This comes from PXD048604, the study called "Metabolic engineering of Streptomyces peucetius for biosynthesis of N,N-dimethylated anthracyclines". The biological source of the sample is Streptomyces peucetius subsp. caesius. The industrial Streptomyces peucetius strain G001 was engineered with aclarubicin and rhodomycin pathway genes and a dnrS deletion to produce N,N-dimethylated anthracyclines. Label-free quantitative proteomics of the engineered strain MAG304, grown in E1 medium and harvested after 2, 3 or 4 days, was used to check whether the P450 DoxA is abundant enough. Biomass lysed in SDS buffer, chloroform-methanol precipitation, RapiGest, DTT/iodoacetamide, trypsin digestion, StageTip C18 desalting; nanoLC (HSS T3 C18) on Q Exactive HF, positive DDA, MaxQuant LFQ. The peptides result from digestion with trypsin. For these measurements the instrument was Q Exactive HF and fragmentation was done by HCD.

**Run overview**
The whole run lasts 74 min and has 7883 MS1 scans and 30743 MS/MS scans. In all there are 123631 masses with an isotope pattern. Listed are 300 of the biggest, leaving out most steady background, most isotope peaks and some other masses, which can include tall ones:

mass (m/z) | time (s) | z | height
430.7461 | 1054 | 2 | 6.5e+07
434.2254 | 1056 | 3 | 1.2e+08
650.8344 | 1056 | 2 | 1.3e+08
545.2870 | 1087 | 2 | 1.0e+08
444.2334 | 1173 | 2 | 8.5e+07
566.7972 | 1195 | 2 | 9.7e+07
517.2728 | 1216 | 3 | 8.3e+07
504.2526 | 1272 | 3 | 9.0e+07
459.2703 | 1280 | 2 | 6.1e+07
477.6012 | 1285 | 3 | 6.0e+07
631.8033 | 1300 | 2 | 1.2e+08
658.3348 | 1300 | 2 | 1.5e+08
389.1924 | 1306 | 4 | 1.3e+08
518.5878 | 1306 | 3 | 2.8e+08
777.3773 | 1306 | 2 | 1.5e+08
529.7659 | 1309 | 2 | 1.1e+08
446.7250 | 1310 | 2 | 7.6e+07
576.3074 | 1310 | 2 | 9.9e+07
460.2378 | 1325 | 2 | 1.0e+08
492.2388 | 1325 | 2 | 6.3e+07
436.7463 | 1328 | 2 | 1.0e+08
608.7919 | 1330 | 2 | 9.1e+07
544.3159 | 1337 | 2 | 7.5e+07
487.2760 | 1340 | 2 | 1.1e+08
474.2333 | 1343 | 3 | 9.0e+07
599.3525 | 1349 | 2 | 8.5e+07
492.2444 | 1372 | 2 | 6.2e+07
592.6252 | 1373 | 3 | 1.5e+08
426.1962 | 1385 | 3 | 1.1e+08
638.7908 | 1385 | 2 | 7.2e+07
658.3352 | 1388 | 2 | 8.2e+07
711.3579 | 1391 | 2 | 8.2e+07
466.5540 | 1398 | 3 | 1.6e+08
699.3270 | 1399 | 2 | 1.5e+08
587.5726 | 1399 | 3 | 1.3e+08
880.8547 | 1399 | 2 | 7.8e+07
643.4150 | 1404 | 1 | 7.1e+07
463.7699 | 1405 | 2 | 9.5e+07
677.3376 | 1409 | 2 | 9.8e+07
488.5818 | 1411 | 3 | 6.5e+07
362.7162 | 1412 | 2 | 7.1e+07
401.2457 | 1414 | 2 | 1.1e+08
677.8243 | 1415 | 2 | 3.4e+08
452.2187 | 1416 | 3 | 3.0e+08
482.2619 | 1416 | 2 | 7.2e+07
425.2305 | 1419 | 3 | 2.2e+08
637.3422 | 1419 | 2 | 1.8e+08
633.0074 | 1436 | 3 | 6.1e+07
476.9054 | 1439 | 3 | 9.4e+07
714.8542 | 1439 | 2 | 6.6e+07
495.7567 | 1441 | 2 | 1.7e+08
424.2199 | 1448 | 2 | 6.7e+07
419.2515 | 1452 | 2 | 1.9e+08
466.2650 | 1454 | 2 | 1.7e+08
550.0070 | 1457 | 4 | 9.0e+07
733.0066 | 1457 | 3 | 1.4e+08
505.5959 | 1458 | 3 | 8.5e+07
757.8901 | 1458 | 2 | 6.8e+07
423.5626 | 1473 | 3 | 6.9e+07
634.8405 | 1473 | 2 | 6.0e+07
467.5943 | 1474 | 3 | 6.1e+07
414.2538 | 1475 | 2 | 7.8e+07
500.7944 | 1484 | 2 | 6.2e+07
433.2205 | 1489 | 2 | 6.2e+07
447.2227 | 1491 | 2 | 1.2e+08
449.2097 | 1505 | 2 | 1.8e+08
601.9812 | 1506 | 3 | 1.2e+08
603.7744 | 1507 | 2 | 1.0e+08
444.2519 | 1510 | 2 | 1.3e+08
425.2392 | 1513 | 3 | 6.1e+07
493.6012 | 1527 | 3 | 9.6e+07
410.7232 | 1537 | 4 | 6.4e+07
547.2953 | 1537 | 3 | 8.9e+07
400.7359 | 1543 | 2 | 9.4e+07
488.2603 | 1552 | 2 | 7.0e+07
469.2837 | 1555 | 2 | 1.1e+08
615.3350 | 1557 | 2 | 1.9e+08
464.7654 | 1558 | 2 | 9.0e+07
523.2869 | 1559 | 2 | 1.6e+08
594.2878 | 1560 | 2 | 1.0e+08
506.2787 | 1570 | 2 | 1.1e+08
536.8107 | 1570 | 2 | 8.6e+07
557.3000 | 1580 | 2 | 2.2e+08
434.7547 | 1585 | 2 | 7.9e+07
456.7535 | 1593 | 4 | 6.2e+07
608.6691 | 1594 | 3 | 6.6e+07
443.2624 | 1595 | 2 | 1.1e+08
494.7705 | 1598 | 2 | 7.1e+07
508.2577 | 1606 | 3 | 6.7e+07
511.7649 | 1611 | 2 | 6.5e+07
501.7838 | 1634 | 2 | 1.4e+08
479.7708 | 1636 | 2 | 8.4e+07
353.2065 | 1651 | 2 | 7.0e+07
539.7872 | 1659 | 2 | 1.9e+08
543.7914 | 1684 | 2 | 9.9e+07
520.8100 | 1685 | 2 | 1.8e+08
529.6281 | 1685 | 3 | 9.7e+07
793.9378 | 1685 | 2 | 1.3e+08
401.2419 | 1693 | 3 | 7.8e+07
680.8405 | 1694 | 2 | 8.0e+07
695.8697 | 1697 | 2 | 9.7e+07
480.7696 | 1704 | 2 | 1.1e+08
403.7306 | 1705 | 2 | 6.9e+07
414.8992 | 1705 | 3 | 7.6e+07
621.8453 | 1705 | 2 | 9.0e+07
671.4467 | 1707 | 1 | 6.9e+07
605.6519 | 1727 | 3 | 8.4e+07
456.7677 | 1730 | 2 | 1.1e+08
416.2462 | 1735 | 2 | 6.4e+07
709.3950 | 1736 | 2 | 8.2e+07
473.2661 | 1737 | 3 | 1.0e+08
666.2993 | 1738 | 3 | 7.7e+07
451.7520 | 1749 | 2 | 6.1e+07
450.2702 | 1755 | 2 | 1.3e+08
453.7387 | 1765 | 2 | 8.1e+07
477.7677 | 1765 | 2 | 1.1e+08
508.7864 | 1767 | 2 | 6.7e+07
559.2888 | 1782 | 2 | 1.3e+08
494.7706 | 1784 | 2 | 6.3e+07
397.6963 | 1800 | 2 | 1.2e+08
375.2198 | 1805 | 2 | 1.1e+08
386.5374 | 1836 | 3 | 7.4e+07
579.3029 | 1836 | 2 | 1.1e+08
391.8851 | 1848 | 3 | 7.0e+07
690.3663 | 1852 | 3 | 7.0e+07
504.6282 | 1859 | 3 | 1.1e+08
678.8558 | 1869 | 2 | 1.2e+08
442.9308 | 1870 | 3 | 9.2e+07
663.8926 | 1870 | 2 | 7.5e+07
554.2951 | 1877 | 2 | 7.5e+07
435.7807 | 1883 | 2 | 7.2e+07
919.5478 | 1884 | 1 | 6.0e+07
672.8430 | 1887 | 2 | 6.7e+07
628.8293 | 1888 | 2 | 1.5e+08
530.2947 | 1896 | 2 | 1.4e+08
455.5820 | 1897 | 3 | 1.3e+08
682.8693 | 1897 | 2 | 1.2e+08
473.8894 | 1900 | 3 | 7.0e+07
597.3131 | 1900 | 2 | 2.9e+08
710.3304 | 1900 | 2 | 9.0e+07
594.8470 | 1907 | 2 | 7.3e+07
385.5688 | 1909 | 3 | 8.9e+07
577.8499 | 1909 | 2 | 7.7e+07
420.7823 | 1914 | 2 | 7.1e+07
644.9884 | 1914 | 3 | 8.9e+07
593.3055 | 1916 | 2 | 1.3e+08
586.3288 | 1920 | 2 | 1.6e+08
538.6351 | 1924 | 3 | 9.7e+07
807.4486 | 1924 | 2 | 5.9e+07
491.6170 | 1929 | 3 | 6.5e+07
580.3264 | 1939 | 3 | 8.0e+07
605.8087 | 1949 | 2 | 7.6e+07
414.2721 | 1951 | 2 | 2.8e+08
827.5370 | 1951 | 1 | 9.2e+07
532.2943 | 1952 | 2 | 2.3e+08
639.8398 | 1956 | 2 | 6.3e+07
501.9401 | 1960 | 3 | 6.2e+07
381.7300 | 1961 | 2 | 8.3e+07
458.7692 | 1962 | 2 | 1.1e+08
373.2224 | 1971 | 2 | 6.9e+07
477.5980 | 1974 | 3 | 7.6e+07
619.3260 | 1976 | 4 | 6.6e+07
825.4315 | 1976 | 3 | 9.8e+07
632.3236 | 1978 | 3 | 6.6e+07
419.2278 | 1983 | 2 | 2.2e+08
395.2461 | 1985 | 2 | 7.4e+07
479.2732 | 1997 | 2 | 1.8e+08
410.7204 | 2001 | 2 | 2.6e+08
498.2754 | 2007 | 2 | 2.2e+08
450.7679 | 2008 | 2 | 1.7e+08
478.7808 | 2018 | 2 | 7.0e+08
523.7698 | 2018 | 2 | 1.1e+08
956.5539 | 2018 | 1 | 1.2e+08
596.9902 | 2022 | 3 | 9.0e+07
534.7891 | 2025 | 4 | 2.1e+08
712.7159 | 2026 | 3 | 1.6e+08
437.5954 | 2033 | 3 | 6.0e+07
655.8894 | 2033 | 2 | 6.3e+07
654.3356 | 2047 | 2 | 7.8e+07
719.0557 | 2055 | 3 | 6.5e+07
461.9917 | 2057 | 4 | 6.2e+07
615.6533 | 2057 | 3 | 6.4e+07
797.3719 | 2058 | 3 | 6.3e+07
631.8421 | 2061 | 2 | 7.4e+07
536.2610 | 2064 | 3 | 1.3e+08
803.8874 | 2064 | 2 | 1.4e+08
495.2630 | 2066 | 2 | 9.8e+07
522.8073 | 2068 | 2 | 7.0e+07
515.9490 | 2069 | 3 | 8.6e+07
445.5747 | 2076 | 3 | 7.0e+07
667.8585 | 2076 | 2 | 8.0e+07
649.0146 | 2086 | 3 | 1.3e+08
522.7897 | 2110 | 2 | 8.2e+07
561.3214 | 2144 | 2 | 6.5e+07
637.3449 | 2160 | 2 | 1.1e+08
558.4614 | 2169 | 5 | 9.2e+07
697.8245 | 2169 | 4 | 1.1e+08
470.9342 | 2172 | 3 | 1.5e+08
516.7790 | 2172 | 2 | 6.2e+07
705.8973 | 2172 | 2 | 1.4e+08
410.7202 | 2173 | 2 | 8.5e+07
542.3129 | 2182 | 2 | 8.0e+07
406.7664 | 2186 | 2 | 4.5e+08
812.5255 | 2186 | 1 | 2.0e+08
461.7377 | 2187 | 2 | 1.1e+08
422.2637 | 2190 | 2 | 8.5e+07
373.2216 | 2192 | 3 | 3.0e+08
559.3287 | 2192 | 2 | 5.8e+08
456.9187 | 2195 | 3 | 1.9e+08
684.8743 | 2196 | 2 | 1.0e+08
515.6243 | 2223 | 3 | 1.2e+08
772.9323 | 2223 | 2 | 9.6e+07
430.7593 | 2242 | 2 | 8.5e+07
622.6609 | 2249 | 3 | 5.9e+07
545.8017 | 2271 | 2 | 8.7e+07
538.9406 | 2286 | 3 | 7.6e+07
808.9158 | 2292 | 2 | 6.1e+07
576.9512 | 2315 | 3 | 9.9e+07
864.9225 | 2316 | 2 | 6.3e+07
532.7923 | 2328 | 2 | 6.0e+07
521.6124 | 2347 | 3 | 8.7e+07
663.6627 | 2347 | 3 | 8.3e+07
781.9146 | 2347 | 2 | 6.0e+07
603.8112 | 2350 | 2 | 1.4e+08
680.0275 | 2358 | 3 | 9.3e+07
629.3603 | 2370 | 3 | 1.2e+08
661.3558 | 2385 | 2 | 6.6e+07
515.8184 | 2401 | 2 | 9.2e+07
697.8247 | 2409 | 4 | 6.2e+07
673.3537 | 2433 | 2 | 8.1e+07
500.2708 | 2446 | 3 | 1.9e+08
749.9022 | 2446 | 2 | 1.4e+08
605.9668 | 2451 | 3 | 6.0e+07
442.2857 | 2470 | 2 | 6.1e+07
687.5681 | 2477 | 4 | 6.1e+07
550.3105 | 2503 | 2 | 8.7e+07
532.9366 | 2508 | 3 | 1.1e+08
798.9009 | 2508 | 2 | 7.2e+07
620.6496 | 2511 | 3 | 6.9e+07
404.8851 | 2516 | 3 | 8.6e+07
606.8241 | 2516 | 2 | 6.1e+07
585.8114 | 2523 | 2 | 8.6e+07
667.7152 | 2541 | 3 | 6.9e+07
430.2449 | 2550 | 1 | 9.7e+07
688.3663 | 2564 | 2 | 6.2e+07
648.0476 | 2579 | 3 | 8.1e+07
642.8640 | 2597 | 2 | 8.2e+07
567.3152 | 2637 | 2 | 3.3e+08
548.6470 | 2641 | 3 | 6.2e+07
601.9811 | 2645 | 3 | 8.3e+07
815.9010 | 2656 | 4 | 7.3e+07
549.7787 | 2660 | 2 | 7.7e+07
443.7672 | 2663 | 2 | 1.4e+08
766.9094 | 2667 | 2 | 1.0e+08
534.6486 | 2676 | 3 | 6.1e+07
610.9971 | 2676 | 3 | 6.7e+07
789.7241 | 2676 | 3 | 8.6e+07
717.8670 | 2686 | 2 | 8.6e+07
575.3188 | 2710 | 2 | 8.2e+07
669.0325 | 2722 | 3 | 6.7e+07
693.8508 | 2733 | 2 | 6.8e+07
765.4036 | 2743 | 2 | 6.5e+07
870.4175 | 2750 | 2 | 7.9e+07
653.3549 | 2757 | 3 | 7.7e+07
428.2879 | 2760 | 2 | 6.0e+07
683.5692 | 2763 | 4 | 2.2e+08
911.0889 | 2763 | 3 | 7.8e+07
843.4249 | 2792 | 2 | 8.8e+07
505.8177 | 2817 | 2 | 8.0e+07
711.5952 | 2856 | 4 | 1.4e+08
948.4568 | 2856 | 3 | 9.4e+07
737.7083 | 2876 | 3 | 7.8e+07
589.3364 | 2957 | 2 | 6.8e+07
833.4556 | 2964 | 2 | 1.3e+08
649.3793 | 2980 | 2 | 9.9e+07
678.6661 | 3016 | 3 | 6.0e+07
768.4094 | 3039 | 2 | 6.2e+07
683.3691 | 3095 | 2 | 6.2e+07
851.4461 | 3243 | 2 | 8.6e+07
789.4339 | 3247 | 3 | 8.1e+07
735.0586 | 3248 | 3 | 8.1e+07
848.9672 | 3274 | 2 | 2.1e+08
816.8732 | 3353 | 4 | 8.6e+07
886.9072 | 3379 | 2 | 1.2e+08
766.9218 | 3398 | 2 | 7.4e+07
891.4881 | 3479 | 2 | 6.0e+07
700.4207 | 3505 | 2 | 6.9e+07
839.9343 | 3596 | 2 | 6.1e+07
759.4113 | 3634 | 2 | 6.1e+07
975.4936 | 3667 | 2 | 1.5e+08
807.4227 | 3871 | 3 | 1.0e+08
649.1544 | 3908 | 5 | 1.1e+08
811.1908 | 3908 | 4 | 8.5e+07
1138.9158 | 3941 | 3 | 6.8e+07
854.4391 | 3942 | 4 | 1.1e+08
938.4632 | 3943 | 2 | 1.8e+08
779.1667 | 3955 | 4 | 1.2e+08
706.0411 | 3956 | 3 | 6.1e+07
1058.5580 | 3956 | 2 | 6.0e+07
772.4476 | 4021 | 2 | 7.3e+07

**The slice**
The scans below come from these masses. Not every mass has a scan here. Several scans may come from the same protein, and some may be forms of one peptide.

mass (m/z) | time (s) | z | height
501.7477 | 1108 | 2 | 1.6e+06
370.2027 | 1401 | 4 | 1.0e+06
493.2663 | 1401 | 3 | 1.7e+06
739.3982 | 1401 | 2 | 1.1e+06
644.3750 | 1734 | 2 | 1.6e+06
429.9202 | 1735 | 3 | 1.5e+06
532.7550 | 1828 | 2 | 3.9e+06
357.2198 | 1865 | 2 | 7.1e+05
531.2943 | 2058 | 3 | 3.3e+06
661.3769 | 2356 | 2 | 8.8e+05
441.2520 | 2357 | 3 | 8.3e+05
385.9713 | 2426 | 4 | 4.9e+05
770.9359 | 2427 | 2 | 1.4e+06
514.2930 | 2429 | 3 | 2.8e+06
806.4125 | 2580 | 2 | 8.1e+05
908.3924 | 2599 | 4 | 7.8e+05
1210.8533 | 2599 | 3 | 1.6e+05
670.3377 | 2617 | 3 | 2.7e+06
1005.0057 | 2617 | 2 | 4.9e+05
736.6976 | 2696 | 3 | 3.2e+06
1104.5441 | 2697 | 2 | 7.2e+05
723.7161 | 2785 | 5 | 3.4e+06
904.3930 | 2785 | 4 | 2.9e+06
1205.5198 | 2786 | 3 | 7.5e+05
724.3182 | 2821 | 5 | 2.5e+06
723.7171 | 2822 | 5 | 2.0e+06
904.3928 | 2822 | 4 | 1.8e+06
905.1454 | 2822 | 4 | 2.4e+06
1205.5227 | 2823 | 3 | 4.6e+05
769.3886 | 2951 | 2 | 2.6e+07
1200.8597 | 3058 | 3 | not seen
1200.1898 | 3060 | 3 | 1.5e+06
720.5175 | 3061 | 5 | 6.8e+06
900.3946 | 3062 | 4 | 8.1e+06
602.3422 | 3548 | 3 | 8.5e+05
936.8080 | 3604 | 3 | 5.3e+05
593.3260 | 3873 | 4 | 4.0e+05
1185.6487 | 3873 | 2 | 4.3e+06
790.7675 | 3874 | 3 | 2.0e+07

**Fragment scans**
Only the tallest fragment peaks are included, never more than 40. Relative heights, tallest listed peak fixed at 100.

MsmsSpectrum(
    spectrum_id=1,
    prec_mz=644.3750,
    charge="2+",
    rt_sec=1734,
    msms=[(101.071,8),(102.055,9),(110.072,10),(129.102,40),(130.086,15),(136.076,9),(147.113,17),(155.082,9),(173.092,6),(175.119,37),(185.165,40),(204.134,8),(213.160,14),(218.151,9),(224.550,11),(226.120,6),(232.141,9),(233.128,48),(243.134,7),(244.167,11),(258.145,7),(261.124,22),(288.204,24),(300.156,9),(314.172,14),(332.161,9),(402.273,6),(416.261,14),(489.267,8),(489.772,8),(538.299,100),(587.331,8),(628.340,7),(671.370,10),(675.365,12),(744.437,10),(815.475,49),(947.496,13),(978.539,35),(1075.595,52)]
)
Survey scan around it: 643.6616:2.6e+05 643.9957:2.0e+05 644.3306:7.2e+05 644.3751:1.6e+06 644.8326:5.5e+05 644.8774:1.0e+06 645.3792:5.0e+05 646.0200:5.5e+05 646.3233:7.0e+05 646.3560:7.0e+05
Fragment assignments: y1 = 147.11, y2 = 204.13, y5 = 489.27, y7 = 744.44, y8 = 815.48, y9 = 978.54, y9^2 = 489.77, y10 = 1075.60, y10^2 = 538.30, b2 = 213.16, y1-H2O = 129.10, y1-NH3 = 130.09, y6-NH3 = 628.34, a2 = 185.17, internal PY-CO = 233.13, internal PY = 261.12, internal PYA = 332.16, internal PYAVR = 587.33, imm(Y) = 136.08
ID: IVPYAVRPSTGK
Probability: 0.98

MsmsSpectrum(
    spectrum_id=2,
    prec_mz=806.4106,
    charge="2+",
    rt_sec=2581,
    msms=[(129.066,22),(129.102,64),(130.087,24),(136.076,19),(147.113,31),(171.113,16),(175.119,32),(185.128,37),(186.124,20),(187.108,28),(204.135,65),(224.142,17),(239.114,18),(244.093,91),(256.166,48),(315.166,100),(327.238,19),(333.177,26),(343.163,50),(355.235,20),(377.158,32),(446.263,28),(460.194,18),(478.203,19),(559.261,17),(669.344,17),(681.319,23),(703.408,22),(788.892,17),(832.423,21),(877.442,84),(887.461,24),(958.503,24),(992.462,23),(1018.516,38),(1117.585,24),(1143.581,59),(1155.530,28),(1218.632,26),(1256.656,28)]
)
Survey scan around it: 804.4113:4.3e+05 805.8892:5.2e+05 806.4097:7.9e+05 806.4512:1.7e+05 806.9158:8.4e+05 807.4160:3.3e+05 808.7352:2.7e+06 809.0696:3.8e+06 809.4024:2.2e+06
Fragment assignments: y1 = 147.11, y2 = 204.14, y3 = 333.18, y4 = 446.26, y7 = 703.41, y9 = 1018.52, y10 = 1117.59, y11 = 1218.63, y1-H2O = 129.10, y1-NH3 = 130.09, y2-H2O = 186.12, y2-NH3 = 187.11, y3-H2O = 315.17, b3-NH3 = 377.16, b4-NH3 = 478.20
ID: QAH(+57.02)TVWEGSLLEGK
Probability: 0.50

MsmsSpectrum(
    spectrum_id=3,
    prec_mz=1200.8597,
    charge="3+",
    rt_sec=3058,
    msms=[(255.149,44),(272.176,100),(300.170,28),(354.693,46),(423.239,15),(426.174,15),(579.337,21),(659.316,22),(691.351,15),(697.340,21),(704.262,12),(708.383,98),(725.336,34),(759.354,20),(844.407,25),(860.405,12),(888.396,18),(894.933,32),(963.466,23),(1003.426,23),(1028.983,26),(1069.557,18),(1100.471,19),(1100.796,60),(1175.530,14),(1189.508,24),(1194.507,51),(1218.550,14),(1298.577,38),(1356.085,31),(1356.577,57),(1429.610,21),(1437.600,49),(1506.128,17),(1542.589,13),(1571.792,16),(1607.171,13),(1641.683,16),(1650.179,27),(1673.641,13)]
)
Fragment assignments: y3 = 423.24, y4 = 579.34, y5 = 708.38, y5^2 = 354.69, y10^2 = 659.32, y12^2 = 759.35, y14^2 = 844.41, y15^2 = 894.93, y16^2 = 963.47, y17^2 = 1028.98, y20^2 = 1218.55, y21^2 = 1298.58, y22^2 = 1356.09, y23^2 = 1437.60, y24^2 = 1506.13, y27^2 = 1650.18, y27^3 = 1100.47, b2 = 300.17, b6 = 725.34, b7 = 888.40, b8 = 1003.43, b12 = 1542.59, b13 = 1673.64, y5-NH3 = 691.35, y27-NH3^2 = 1641.68, a2 = 272.18, a6 = 697.34, a7 = 860.41, parent-NH3^3 = 1194.51, internal SSNH = 426.17, y27^3+i = 1100.80, y22^2+i = 1356.58
ID: WISSNHYDC(+57.02)SYEMHTGLAEMYVTDERFTR with an M+2 precursor
Probability: 0.99

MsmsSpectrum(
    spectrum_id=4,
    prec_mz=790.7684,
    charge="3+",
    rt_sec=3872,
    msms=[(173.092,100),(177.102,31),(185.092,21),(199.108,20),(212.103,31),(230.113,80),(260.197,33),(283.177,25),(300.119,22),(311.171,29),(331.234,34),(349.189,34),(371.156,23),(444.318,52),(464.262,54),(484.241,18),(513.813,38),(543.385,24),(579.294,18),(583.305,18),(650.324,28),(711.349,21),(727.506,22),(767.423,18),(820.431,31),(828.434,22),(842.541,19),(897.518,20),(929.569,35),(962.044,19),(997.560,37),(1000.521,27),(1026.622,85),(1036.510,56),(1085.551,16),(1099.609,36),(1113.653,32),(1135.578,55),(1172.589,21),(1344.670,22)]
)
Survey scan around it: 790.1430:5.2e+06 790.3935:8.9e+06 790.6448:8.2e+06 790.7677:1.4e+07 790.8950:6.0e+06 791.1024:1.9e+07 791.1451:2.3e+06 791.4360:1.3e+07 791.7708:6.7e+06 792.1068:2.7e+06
Fragment assignments: y2 = 260.20, y3 = 331.23, y4 = 444.32, y5 = 543.39, y7 = 727.51, y8 = 842.54, y9 = 929.57, y10 = 1026.62, y10^2 = 513.81, y11 = 1113.65, y17^2 = 897.52, y18^2 = 962.04, y19^2 = 997.56, y21^2 = 1099.61, b2 = 173.09, b3 = 230.11, b10 = 1000.52, b13 = 1344.67, b3-H2O = 212.10, internal SP = 185.09, internal PSD = 300.12, internal PSDA = 371.16, internal PSDAL = 484.24, internal PSDALV = 583.31
ID: TAGFAEARPVWASPSDALVLALK
Probability: 0.99

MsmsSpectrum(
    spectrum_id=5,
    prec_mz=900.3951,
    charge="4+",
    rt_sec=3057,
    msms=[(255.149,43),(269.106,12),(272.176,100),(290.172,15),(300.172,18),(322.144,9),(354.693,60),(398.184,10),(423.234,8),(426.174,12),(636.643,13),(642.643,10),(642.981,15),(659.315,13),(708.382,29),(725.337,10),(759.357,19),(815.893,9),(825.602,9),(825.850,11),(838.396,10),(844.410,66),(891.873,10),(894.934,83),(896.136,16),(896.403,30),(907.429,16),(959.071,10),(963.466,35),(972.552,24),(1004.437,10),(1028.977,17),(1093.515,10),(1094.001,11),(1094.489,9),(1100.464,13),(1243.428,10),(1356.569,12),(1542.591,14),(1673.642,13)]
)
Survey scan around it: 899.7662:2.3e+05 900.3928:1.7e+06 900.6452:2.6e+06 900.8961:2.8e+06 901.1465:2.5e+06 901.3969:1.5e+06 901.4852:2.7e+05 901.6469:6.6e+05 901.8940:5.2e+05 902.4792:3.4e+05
Fragment assignments: y3 = 423.23, y4^2 = 290.17, y5 = 708.38, y5^2 = 354.69, y10^2 = 659.32, y12^2 = 759.36, y13^2 = 815.89, y14^2 = 844.41, y15^2 = 894.93, y16^2 = 963.47, y16^3 = 642.64, y17^2 = 1028.98, y18^2 = 1093.52, y24^3 = 1004.44, y27^3 = 1100.46, y27^4 = 825.60, b2 = 300.17, b6 = 725.34, b12 = 1542.59, b13 = 1673.64, y7-NH3 = 907.43, a2 = 272.18, parent-NH3^4 = 896.14, internal MH = 269.11, internal SSNH = 426.17, y16^3+i = 642.98, y27^4+i = 825.85
ID: WISSNHYDC(+57.02)SYEMHTGLAEMYVTDERFTR
Probability: 0.99

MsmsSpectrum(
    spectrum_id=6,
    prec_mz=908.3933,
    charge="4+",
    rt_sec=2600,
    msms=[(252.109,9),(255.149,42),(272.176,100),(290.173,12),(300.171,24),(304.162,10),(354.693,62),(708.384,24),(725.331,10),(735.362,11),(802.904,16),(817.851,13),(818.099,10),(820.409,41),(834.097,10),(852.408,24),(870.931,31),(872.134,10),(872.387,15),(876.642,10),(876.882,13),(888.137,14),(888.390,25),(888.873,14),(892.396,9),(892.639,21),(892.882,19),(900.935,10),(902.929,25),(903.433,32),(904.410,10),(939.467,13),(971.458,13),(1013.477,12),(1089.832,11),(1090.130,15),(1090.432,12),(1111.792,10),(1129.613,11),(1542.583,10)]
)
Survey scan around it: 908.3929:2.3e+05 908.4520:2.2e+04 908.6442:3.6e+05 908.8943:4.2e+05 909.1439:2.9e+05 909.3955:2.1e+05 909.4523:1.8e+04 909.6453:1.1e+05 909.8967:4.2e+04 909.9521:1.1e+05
Compared with scan 5, this peptide measures about 31.99 Da heavier. Shared peaks include scan 5's b2, b6, b12, y4^2, y5 and y5^2.
Fragment assignments: y4^2 = 290.17, y5 = 708.38, y5^2 = 354.69, y14^2 = 852.41, y15^2 = 902.93, y16^2 = 971.46, b2 = 300.17, b6 = 725.33, b7 = 888.39, b12 = 1542.58, y14-CH4SO^2 = 820.41, y15-CH4SO^2 = 870.93, a2 = 272.18, internal NH = 252.11, y15^2+i = 903.43
ID: WISSNHYDC(+57.02)SYEM(+15.99)HTGLAEM(+15.99)YVTDERFTR
Probability: 0.90

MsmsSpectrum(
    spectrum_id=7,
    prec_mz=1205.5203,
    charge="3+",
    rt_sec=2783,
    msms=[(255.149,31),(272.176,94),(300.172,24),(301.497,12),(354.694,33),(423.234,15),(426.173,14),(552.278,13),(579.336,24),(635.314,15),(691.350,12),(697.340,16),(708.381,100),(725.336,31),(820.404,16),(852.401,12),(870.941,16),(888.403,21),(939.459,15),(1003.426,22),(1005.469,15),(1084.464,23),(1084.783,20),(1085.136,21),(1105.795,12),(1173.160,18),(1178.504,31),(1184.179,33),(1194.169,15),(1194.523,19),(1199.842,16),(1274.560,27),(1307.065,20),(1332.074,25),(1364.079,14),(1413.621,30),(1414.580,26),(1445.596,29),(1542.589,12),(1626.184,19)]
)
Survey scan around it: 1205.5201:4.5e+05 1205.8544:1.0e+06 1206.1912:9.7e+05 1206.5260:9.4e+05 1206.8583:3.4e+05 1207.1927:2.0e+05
Against scan 6, this peptide measures about 16.01 Da lighter. The peaks in common include scan 6's b2, b6, b7, b12, y5, y5^2 and y14^2.
Fragment assignments: y3 = 423.23, y4 = 579.34, y5 = 708.38, y5^2 = 354.69, y14^2 = 852.40, y22^2 = 1364.08, y23^2 = 1445.60, y27^3 = 1105.80, b2 = 300.17, b6 = 725.34, b7 = 888.40, b8 = 1003.43, b12 = 1542.59, y5-NH3 = 691.35, y14-CH4SO^2 = 820.40, y22-CH4SO^2 = 1332.07, a2 = 272.18, a6 = 697.34, parent-CH4SO^3 = 1184.18, parent-NH3^3 = 1199.84, internal SSNH = 426.17
ID: WISSNHYDC(+57.02)SYEMHTGLAEM(+15.99)YVTDERFTR
Probability: 0.85

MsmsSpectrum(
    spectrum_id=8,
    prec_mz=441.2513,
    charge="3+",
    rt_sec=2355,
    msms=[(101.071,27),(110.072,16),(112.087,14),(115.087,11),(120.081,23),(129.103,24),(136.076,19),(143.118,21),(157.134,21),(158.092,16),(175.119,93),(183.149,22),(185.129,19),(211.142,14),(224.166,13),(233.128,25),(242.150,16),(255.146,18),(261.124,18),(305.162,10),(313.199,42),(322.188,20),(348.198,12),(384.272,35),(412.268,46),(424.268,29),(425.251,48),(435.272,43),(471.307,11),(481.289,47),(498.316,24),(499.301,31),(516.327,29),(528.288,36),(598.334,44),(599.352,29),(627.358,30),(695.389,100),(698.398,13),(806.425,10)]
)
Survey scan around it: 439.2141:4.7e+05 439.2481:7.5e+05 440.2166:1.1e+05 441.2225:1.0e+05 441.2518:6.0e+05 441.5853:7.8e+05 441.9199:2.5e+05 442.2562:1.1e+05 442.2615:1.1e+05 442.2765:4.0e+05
Fragment assignments: y1 = 175.12, y2 = 322.19, y3 = 435.27, y4 = 598.33, y5 = 695.39, y5^2 = 348.20, b3 = 313.20, b4 = 412.27, b5 = 499.30, b6 = 627.36, y1-NH3 = 158.09, y2-NH3 = 305.16, y6-NH3 = 806.43, b2-NH3^2 = 120.08, b5-H2O = 481.29, a4 = 384.27, a5 = 471.31, internal PY-CO = 233.13, internal PY = 261.12, imm(Q) = 101.07, imm(R-NH3) = 112.09, imm(Y) = 136.08
ID: RVGVSQPYLFR
Probability: 0.99

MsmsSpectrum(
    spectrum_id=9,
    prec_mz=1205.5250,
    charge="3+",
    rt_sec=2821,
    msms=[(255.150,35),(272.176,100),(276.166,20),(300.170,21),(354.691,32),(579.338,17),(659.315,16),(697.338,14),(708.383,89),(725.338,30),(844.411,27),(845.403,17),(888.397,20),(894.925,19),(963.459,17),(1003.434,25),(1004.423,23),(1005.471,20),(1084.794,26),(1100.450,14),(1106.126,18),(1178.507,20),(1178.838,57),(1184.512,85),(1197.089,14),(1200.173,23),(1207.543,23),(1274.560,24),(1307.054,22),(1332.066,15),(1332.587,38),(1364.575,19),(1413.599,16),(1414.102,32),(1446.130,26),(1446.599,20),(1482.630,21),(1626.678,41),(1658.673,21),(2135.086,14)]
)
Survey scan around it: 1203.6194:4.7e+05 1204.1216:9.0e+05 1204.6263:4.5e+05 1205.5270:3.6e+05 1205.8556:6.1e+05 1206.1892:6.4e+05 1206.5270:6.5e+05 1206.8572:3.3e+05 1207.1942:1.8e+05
The same precursor as scan 7. A modification may sit on another residue here, which would move the fragments between the two sites. Shared peaks include that scan's b2, b6, b7, b8, y4, y5 and y5^2.
Fragment assignments: y2 = 276.17, y4 = 579.34, y5 = 708.38, y5^2 = 354.69, y10^2 = 659.32, y14^2 = 844.41, y15^2 = 894.93, y16^2 = 963.46, b2 = 300.17, b6 = 725.34, b7 = 888.40, b8 = 1003.43, a2 = 272.18, a6 = 697.34
ID: WISSNHYDC(+57.02)SYEM(+15.99)HTGLAEMYVTDERFTR
Probability: 0.90

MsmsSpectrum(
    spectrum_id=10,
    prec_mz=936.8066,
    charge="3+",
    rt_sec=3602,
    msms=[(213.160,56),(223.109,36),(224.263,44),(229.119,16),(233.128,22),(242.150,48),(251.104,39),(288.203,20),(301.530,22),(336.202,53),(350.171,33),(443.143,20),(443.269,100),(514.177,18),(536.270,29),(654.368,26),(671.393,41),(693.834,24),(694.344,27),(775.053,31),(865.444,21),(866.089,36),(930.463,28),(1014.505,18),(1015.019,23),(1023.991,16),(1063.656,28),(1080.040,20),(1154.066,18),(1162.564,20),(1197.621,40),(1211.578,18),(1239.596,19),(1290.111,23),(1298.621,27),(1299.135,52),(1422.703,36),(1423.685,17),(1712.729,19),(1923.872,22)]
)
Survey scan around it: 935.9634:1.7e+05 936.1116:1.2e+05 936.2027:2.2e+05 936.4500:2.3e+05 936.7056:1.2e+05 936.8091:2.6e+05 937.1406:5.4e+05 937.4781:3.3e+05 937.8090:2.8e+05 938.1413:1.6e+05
Fragment assignments: y6 = 671.39, y6^2 = 336.20, y8^2 = 443.27, y12^2 = 693.83, y22^2 = 1298.62, y22^3 = 866.09, b2 = 213.16, b12 = 1422.70, b16 = 1923.87, b22^2 = 1239.60, y6-NH3 = 654.37, y18-NH3^2 = 1080.04, y22-NH3^2 = 1290.11
ID: LVTGDFLEYLRDEC(+57.02)PDTLPTAARR
Probability: 0.60

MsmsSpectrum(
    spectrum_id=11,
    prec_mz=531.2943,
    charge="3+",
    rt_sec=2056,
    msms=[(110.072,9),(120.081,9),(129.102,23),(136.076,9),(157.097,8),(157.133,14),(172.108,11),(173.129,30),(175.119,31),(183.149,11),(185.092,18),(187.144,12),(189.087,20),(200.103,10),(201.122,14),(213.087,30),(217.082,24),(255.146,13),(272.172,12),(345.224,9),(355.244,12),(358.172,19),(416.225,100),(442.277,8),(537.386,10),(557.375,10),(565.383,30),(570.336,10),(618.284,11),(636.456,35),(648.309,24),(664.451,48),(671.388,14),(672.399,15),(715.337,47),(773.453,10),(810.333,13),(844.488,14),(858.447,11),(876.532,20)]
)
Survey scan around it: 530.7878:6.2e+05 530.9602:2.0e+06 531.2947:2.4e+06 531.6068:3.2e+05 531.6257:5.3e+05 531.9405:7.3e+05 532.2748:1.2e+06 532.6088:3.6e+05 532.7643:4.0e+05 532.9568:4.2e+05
Fragment assignments: nothing assigned
ID: unassigned

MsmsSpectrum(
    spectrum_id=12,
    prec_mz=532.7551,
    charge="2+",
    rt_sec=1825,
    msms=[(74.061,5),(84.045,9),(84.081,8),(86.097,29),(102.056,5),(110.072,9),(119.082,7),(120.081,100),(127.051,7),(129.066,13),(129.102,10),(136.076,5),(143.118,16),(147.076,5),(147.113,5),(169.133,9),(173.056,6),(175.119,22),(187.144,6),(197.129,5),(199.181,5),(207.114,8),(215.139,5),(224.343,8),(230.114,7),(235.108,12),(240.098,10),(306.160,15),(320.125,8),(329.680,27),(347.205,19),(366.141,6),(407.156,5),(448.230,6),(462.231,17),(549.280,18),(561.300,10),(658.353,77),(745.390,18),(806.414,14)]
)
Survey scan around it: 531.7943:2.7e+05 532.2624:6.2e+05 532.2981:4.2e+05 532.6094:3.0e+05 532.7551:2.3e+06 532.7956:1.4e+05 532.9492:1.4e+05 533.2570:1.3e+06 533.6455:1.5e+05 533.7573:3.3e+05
Fragment assignments: y1 = 175.12, y3 = 347.21, y4 = 462.23, y5 = 561.30, y6 = 658.35, y6^2 = 329.68, y7 = 745.39, b2 = 173.06, b3 = 320.13, b4 = 407.16, internal PV-CO = 169.13, internal PV = 197.13, internal FS-CO = 207.11, internal FS = 235.11, imm(T) = 74.06, imm(F) = 120.08
ID: GDFSPVDATR
Probability: 0.99

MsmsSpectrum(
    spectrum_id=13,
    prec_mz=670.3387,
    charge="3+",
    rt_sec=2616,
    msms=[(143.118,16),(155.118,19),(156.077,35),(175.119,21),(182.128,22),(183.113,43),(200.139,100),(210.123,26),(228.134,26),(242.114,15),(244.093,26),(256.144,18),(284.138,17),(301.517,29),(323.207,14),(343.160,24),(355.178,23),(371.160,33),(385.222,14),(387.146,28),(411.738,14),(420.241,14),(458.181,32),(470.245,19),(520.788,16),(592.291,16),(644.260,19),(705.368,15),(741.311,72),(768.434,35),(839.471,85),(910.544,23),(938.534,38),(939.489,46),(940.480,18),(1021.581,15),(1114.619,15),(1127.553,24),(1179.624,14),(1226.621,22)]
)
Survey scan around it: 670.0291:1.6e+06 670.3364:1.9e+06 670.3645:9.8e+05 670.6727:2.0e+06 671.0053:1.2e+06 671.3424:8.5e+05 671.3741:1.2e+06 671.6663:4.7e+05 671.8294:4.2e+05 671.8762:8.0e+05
Fragment assignments: y1 = 156.08, y3 = 387.15, y4 = 458.18, y5 = 644.26, y6 = 741.31, y6^2 = 371.16, b7 = 768.43, b8 = 839.47, b8^2 = 420.24, b9 = 938.53, b10-H2O = 1021.58, a9 = 910.54, internal APW = 355.18, internal LRD = 385.22
ID: LLRDQAAAVTASAPWAC(+57.02)AH
Probability: 0.90

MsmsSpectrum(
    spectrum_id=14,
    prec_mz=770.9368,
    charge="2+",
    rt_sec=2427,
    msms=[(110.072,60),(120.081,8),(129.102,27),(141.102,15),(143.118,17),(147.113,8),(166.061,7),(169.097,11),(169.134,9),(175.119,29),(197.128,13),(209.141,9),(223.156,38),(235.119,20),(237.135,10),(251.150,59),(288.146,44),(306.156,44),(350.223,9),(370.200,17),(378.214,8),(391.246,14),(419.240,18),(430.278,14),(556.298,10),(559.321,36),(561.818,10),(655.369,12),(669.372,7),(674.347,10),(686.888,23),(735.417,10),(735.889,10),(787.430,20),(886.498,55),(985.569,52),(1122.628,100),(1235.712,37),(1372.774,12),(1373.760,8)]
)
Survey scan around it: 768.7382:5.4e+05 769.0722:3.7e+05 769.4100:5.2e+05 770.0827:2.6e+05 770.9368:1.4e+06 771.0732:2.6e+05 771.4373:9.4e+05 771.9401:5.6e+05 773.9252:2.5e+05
Fragment assignments: y1 = 175.12, y4 = 430.28, y5 = 559.32, y6 = 674.35, y7 = 787.43, y8 = 886.50, y9 = 985.57, y10 = 1122.63, y10^2 = 561.82, y11 = 1235.71, y12 = 1372.77, y12^2 = 686.89, y13^2 = 735.42, b2 = 169.10, b3 = 306.16, b4 = 419.24, b5 = 556.30, b6 = 655.37, b3-H2O = 288.15, a2 = 141.10, a4 = 391.25, internal HV-CO = 209.14, internal HL-CO = 223.16, internal PH = 235.12, internal HV = 237.14, internal HL = 251.15, imm(H) = 110.07
ID: APHLHVVLDEAALR
Probability: 0.99

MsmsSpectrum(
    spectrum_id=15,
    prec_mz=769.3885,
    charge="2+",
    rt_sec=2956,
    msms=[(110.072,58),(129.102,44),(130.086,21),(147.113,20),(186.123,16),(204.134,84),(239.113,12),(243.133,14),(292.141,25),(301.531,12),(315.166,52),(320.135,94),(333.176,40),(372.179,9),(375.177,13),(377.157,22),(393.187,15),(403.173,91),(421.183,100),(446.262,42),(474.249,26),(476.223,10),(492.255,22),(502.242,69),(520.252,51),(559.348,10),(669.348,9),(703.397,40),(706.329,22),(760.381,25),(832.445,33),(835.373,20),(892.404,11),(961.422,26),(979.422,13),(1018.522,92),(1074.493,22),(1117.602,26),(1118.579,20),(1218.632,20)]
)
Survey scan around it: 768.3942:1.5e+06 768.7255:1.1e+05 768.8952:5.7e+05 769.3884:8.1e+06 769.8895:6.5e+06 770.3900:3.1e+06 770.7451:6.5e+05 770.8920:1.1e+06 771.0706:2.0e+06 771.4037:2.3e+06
Fragment assignments: y1 = 147.11, y2 = 204.13, y3 = 333.18, y4 = 446.26, y5 = 559.35, y7 = 703.40, y8 = 832.45, y9 = 1018.52, y10 = 1117.60, y11 = 1218.63, b3 = 320.14, b4 = 421.18, b5 = 520.25, b6 = 706.33, b7 = 835.37, b8 = 892.40, b9 = 979.42, y1-H2O = 129.10, y1-NH3 = 130.09, y2-H2O = 186.12, y3-H2O = 315.17, y12-H2O^2 = 669.35, b4-H2O = 403.17, b5-H2O = 502.24, b9-H2O = 961.42, b10-H2O = 1074.49, a3 = 292.14, a4 = 393.19, a5 = 492.26, parent-H2O^2 = 760.38, internal HT = 239.11, internal LE = 243.13, imm(H) = 110.07
ID: (-17.03)-QAHTVWEGSLLEGK
Probability: 0.99

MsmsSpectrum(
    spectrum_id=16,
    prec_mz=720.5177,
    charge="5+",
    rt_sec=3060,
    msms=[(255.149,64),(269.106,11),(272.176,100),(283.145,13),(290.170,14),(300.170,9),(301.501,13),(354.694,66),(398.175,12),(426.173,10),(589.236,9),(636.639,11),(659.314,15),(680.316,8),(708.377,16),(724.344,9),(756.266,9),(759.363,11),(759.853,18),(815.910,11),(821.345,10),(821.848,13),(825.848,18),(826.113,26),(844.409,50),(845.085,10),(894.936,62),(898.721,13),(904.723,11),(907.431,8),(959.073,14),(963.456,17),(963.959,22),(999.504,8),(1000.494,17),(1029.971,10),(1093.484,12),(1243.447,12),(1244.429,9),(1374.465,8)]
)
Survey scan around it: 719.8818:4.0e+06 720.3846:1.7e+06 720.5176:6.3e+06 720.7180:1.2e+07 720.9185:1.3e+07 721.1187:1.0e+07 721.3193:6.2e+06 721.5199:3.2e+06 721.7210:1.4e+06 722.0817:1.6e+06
The same neutral mass as scan 5, in a different charge state and at about the same time. Recurring here: scan 5's y5, y5^2, y10^2, y12^2, y13^2, y14^2, y15^2 and y16^2.
Fragment assignments: y4^2 = 290.17, y5 = 708.38, y5^2 = 354.69, y10^2 = 659.31, y12^2 = 759.36, y13^2 = 815.91, y14^2 = 844.41, y15^2 = 894.94, y16^2 = 963.46, y18^2 = 1093.48, b2 = 300.17, y7-NH3 = 907.43, a2 = 272.18, internal MH = 269.11, internal SSNH = 426.17, y16^2+i = 963.96
ID: WISSNHYDC(+57.02)SYEMHTGLAEMYVTDERFTR
Probability: 0.90

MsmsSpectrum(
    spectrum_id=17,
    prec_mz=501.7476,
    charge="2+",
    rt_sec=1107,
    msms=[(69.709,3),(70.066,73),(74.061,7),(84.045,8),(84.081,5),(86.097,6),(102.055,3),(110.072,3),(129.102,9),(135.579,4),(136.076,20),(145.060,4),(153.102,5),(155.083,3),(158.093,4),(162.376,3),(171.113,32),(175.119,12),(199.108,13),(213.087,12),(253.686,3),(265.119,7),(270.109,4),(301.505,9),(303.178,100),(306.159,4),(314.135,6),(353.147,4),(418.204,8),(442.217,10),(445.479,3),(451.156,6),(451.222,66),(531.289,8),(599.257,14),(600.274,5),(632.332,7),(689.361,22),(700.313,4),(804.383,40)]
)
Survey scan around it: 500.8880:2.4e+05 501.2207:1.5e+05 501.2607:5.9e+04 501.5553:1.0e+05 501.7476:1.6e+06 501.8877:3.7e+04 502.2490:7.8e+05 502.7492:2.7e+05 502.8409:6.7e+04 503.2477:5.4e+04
Fragment assignments: y1 = 175.12, y2 = 303.18, y3 = 418.20, y4 = 531.29, y5 = 632.33, y6 = 689.36, y7 = 804.38, y8^2 = 451.22, b2 = 199.11, b3 = 314.14, b7 = 700.31, y1-NH3 = 158.09, y8-H2O^2 = 442.22, b4-H2O = 353.15, a1 = 74.06, a2 = 171.11, internal PN(+0.98) = 213.09, internal PN(+0.98)G = 270.11, imm(P) = 70.07, imm(Q-NH3) = 84.05, imm(L/I) = 86.10
ID: TPN(+0.98)GTIDQR
Probability: 0.99

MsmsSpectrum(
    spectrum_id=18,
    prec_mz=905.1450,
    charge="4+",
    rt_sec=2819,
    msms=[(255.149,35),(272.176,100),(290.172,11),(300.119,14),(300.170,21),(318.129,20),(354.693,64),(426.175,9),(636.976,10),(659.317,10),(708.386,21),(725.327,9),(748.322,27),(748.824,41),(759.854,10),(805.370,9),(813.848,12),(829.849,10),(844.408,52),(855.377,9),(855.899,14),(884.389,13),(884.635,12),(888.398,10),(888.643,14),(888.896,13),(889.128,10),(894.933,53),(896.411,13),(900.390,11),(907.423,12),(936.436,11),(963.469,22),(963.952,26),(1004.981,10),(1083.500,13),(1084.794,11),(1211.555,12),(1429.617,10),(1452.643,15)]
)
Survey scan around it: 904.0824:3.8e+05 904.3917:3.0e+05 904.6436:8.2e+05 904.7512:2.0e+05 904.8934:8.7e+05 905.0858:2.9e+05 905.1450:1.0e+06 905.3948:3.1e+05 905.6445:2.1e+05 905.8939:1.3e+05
Fragment assignments: y4^2 = 290.17, y5 = 708.39, y5^2 = 354.69, y10^2 = 659.32, y14^2 = 844.41, y15^2 = 894.93, y16^2 = 963.47, b2 = 300.17, b7 = 888.40, y7-NH3 = 907.42, a2 = 272.18, internal SSNH = 426.18
ID: WISSNHYDC(+57.02)SYEM(+15.99)HTGLAEMYVTDERFTR with an M+3 precursor
Probability: 0.90

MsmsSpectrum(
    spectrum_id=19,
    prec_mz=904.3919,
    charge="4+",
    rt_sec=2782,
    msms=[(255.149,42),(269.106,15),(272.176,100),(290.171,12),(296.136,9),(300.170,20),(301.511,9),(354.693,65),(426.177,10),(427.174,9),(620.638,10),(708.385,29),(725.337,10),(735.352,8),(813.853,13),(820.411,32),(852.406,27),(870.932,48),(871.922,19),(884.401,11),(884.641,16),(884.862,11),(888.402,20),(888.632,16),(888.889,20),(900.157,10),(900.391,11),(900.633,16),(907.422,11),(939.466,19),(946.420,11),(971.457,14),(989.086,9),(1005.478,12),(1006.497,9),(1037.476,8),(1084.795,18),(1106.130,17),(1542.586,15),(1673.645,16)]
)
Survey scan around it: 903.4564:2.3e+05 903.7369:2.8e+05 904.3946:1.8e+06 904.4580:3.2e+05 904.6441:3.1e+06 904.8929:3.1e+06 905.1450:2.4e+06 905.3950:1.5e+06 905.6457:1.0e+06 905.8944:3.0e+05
Same neutral mass as scan 7, at another charge and at about the same time. Shared peaks include that scan's b2, b6, b7, b12, y5, y5^2 and y14^2.
Fragment assignments: y4^2 = 290.17, y5 = 708.39, y5^2 = 354.69, y14^2 = 852.41, y16^2 = 971.46, b2 = 300.17, b6 = 725.34, b7 = 888.40, b12 = 1542.59, b13 = 1673.65, y7-NH3 = 907.42, y8-NH3 = 1006.50, y14-CH4SO^2 = 820.41, y16-CH4SO^2 = 939.47, a2 = 272.18, internal MH = 269.11, internal HTG = 296.14, internal MHTG = 427.17
ID: WISSNHYDC(+57.02)SYEMHTGLAEM(+15.99)YVTDERFTR
Probability: 0.90

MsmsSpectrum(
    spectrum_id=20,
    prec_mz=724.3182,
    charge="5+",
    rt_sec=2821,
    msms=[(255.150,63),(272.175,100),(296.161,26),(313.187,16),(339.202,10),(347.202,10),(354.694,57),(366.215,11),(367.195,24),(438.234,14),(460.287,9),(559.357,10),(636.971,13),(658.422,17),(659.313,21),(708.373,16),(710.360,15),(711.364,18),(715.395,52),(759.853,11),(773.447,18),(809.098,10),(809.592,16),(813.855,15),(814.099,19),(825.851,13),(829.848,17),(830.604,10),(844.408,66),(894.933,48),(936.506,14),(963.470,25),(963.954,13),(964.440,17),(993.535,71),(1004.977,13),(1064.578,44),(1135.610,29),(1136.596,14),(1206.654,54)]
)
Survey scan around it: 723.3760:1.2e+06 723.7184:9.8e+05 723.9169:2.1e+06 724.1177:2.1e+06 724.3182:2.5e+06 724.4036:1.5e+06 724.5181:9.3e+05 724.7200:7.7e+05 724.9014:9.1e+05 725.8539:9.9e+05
Fragment assignments: y5 = 708.37, y5^2 = 354.69, y10^2 = 659.31, y14^2 = 844.41, y15^2 = 894.93, y16^2 = 963.47, a2 = 272.18
ID: WISSNHYDC(+57.02)SYEM(+15.99)HTGLAEMYVTDERFTR with an M+3 precursor
Probability: 0.55

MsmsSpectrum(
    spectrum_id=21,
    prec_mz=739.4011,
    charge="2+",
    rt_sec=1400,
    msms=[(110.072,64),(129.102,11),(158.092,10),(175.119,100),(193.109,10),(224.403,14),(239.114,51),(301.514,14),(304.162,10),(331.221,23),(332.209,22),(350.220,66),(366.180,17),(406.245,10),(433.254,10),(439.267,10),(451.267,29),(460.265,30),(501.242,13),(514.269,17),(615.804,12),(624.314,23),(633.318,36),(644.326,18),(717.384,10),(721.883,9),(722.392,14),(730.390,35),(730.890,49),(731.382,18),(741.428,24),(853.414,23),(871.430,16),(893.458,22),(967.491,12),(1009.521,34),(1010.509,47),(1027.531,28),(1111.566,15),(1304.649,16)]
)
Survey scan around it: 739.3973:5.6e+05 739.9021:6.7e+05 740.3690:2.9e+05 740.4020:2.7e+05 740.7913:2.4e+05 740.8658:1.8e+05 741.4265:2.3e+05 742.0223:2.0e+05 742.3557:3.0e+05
Fragment assignments: y1 = 175.12, y2 = 331.22, y3 = 460.27, y10 = 1027.53, y10^2 = 514.27, y12^2 = 633.32, b3 = 350.22, b4 = 451.27, y1-NH3 = 158.09, y10-H2O = 1009.52, y10-NH3 = 1010.51, y12-H2O^2 = 624.31, b3-H2O = 332.21, b4-H2O = 433.25, parent-H2O^2 = 730.39, parent-NH3^2 = 730.89, internal HT = 239.11, imm(H) = 110.07
ID: LVHTPLAGGGDERR
Probability: 0.90

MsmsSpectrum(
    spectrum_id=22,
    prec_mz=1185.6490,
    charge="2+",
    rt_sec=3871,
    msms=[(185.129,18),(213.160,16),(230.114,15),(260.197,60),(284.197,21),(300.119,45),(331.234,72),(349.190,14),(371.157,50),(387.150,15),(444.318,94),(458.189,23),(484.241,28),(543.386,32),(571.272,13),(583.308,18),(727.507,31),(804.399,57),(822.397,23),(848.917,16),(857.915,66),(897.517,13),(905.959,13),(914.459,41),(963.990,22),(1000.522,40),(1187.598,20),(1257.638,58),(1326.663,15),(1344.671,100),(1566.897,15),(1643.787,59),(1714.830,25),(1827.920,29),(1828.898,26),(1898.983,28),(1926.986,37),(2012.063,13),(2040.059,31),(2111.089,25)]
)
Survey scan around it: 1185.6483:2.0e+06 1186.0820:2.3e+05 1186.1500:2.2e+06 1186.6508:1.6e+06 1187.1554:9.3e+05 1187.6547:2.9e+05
Same neutral mass as scan 4, in a different charge state and at about the same time. Recurring here: scan 4's b10, b13, y2, y3, y4, y5, y7 and y17^2.
Fragment assignments: y2 = 260.20, y3 = 331.23, y4 = 444.32, y5 = 543.39, y7 = 727.51, y15 = 1566.90, y17^2 = 897.52, b3 = 230.11, b8 = 804.40, b10 = 1000.52, b12 = 1257.64, b13 = 1344.67, b16 = 1643.79, b16^2 = 822.40, b17 = 1714.83, b17^2 = 857.92, b18 = 1827.92, b18^2 = 914.46, b19 = 1926.99, b19^2 = 963.99, b20 = 2040.06, b21 = 2111.09, b13-H2O = 1326.66, a19 = 1898.98, a20 = 2012.06, internal AL = 185.13, internal LV = 213.16, internal ALV = 284.20, internal PSD = 300.12, internal PSDA = 371.16, internal SPSD = 387.15, internal PSDAL = 484.24, internal PSDALV = 583.31
ID: TAGFAEARPVWASPSDALVLALK
Probability: 0.99

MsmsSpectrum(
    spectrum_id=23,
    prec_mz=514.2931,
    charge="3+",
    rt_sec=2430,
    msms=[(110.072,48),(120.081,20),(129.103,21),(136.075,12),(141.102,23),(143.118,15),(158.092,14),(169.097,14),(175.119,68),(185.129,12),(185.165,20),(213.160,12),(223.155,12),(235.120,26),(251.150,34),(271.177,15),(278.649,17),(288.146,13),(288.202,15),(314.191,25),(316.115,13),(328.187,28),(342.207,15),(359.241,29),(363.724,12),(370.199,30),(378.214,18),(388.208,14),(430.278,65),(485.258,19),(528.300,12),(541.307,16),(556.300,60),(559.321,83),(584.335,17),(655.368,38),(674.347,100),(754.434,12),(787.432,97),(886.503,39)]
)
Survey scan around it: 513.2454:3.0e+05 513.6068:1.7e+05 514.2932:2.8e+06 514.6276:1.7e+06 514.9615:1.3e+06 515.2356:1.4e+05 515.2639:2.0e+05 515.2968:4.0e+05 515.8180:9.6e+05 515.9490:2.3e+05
The same neutral mass as scan 14, at another charge and at about the same time. Shared peaks include that scan's b5, b6, y1, y4, y5, y6, y7 and y8.
Fragment assignments: y1 = 175.12, y2 = 288.20, y3 = 359.24, y4 = 430.28, y5 = 559.32, y6 = 674.35, y7 = 787.43, y8 = 886.50, b2 = 169.10, b5 = 556.30, b6 = 655.37, b6^2 = 328.19, b7 = 754.43, y1-NH3 = 158.09, y2-NH3 = 271.18, y5-H2O = 541.31, b3-H2O = 288.15, a2 = 141.10, internal AL = 185.13, internal VL-CO = 185.17, internal VL = 213.16, internal HL-CO = 223.16, internal PH = 235.12, internal HL = 251.15, internal DEA = 316.12, internal HLH = 388.21, internal PHLHV = 584.34, imm(H) = 110.07
ID: APHLHVVLDEAALR
Probability: 0.99

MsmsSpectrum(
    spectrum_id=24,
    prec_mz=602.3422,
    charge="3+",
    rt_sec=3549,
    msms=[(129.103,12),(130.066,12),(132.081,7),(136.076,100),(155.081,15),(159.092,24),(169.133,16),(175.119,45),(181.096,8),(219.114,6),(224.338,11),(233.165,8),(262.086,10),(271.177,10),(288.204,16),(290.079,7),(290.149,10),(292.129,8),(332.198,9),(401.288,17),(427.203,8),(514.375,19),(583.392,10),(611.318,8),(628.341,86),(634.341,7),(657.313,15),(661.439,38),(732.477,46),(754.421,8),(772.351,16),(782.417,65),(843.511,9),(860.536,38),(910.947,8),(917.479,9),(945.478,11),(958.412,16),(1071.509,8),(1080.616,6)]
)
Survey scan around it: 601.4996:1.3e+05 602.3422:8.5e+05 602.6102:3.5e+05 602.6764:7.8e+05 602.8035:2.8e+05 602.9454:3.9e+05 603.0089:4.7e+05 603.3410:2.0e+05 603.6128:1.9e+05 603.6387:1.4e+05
Fragment assignments: nothing assigned
ID: not identified

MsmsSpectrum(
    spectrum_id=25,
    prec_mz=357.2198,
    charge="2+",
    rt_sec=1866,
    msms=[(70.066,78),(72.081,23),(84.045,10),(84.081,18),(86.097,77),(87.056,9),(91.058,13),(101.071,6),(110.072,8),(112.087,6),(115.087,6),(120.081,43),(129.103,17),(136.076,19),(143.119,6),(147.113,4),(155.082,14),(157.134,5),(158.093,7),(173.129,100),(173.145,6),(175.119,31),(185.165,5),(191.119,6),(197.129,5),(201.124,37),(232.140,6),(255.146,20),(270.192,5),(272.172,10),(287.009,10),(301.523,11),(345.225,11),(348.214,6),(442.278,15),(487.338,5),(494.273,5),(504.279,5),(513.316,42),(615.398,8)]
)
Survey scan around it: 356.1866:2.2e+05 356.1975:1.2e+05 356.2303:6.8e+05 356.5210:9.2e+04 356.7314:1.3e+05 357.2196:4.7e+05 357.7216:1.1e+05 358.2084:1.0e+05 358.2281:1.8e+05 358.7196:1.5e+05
Fragment assignments: y1 = 175.12, y2 = 272.17, y4 = 442.28, y5 = 513.32, b2 = 201.12, y1-NH3 = 158.09, y2-NH3 = 255.15, a2 = 173.13, parent-H2O^2 = 348.21, imm(P) = 70.07, imm(L/I) = 86.10, imm(R-NH3) = 112.09
ID: SLAGLPR
Probability: 0.60

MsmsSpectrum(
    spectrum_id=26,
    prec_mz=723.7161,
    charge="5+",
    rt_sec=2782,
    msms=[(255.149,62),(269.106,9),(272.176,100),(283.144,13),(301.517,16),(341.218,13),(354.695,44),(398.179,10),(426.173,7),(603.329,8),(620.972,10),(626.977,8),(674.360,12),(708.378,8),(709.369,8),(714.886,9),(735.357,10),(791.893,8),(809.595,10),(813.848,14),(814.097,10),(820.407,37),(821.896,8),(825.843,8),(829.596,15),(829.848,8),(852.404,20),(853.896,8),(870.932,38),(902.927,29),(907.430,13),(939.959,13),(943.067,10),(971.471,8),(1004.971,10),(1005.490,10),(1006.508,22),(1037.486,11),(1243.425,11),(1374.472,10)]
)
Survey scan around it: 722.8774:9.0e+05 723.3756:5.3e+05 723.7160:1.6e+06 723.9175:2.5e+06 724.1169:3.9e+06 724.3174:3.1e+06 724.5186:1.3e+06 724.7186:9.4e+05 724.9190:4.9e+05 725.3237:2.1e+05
Same neutral mass as scan 7, at another charge and at about the same time. Shared peaks include scan 7's y5, y5^2 and y14^2.
Fragment assignments: y5 = 708.38, y5^2 = 354.70, y14^2 = 852.40, y15^2 = 902.93, y16^2 = 971.47, y7-NH3 = 907.43, y8-NH3 = 1006.51, y14-CH4SO^2 = 820.41, y15-CH4SO^2 = 870.93, a2 = 272.18, internal SSNH = 426.17
ID: WISSNHYDC(+57.02)SYEMHTGLAEM(+15.99)YVTDERFTR
Probability: 0.60

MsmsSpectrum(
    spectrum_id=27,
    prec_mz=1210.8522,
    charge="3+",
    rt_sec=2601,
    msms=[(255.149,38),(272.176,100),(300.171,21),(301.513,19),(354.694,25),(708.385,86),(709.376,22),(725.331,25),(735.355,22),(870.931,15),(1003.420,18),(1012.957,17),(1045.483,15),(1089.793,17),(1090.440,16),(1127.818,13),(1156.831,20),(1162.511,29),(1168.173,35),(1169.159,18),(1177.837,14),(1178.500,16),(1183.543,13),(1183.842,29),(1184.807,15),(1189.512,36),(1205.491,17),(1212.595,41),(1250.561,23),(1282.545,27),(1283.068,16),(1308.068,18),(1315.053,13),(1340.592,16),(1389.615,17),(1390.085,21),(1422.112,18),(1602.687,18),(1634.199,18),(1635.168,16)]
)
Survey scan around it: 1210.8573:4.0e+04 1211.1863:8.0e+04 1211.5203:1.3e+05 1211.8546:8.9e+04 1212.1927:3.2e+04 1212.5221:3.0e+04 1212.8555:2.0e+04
Same neutral mass as scan 6, at another charge and at about the same time. Shared peaks include that scan's b2, b6, y5 and y5^2.
Fragment assignments: y5 = 708.39, y5^2 = 354.69, b2 = 300.17, b6 = 725.33, b8 = 1003.42, a2 = 272.18, parent-CH4SO^3 = 1189.51
ID: WISSNHYDC(+57.02)SYEM(+15.99)HTGLAEM(+15.99)YVTDERFTR
Probability: 0.60

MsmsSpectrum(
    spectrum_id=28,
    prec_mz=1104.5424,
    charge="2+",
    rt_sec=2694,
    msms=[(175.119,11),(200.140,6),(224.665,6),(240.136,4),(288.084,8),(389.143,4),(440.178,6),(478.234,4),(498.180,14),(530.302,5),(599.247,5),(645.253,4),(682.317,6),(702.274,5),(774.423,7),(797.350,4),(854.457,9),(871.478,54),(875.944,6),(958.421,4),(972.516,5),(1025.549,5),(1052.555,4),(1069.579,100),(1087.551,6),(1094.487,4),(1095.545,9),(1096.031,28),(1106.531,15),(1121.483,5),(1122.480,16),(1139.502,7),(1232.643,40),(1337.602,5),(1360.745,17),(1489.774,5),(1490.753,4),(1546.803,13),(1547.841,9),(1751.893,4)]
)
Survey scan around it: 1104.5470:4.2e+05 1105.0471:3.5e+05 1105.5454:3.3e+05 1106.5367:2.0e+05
Fragment assignments: y1 = 175.12, y4 = 530.30, y6 = 774.42, y7 = 871.48, y8 = 972.52, y9 = 1069.58, y10 = 1232.64, y11 = 1360.75, y12 = 1489.77, y13 = 1546.80, y15^2 = 875.94, b10 = 1139.50, b12 = 1337.60, y7-NH3 = 854.46, y9-NH3 = 1052.56, b4-H2O = 440.18, b5-NH3 = 498.18, b6-NH3 = 645.25, b7-NH3 = 702.27, b9-H2O = 958.42, b10-H2O = 1121.48, b10-NH3 = 1122.48, a2 = 200.14, parent-H2O^2 = 1095.55, parent-NH3^2 = 1096.03, internal DDG = 288.08
ID: QVDDGFGEKYPTPPFQQVR
Probability: 0.99

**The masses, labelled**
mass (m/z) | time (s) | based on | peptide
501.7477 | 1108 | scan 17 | TPN(+0.98)GTIDQR
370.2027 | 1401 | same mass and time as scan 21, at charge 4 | LVHTPLAGGGDERR
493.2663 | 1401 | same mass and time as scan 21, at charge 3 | LVHTPLAGGGDERR
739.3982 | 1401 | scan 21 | LVHTPLAGGGDERR
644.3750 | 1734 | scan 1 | IVPYAVRPSTGK
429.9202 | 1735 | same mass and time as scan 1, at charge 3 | IVPYAVRPSTGK
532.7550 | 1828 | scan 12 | GDFSPVDATR
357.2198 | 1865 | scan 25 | SLAGLPR (uncertain)
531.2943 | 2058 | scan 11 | not assigned
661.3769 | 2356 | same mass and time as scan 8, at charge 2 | RVGVSQPYLFR
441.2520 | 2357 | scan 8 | RVGVSQPYLFR
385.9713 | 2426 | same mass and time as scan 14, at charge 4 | APHLHVVLDEAALR
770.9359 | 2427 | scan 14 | APHLHVVLDEAALR
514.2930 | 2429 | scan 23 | APHLHVVLDEAALR
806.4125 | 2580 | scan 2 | QAH(+57.02)TVWEGSLLEGK (only a guess)
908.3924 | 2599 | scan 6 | WISSNHYDC(+57.02)SYEM(+15.99)HTGLAEM(+15.99)YVTDERFTR
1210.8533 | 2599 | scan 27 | WISSNHYDC(+57.02)SYEM(+15.99)HTGLAEM(+15.99)YVTDERFTR (uncertain)
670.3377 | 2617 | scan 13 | LLRDQAAAVTASAPWAC(+57.02)AH
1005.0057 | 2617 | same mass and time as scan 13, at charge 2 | LLRDQAAAVTASAPWAC(+57.02)AH
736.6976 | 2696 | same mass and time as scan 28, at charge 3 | QVDDGFGEKYPTPPFQQVR
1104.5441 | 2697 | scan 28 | QVDDGFGEKYPTPPFQQVR
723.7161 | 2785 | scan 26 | WISSNHYDC(+57.02)SYEMHTGLAEM(+15.99)YVTDERFTR (uncertain)
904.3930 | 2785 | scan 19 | WISSNHYDC(+57.02)SYEMHTGLAEM(+15.99)YVTDERFTR
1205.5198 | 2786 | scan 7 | WISSNHYDC(+57.02)SYEMHTGLAEM(+15.99)YVTDERFTR
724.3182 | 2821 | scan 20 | WISSNHYDC(+57.02)SYEM(+15.99)HTGLAEMYVTDERFTR with an M+3 precursor (uncertain)
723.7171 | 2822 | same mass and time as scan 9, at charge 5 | WISSNHYDC(+57.02)SYEM(+15.99)HTGLAEMYVTDERFTR
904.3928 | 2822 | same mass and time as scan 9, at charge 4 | WISSNHYDC(+57.02)SYEM(+15.99)HTGLAEMYVTDERFTR
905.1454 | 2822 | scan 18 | WISSNHYDC(+57.02)SYEM(+15.99)HTGLAEMYVTDERFTR with an M+3 precursor
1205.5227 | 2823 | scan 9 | WISSNHYDC(+57.02)SYEM(+15.99)HTGLAEMYVTDERFTR
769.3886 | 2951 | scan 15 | (-17.03)-QAHTVWEGSLLEGK
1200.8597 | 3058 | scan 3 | WISSNHYDC(+57.02)SYEMHTGLAEMYVTDERFTR with an M+2 precursor
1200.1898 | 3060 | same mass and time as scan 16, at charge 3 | WISSNHYDC(+57.02)SYEMHTGLAEMYVTDERFTR
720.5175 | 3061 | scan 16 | WISSNHYDC(+57.02)SYEMHTGLAEMYVTDERFTR
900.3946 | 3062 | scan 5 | WISSNHYDC(+57.02)SYEMHTGLAEMYVTDERFTR
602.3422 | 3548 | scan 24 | not assigned
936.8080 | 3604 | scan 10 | LVTGDFLEYLRDEC(+57.02)PDTLPTAARR (uncertain)
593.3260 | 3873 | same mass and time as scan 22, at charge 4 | TAGFAEARPVWASPSDALVLALK
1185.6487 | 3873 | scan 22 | TAGFAEARPVWASPSDALVLALK
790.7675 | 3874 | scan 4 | TAGFAEARPVWASPSDALVLALK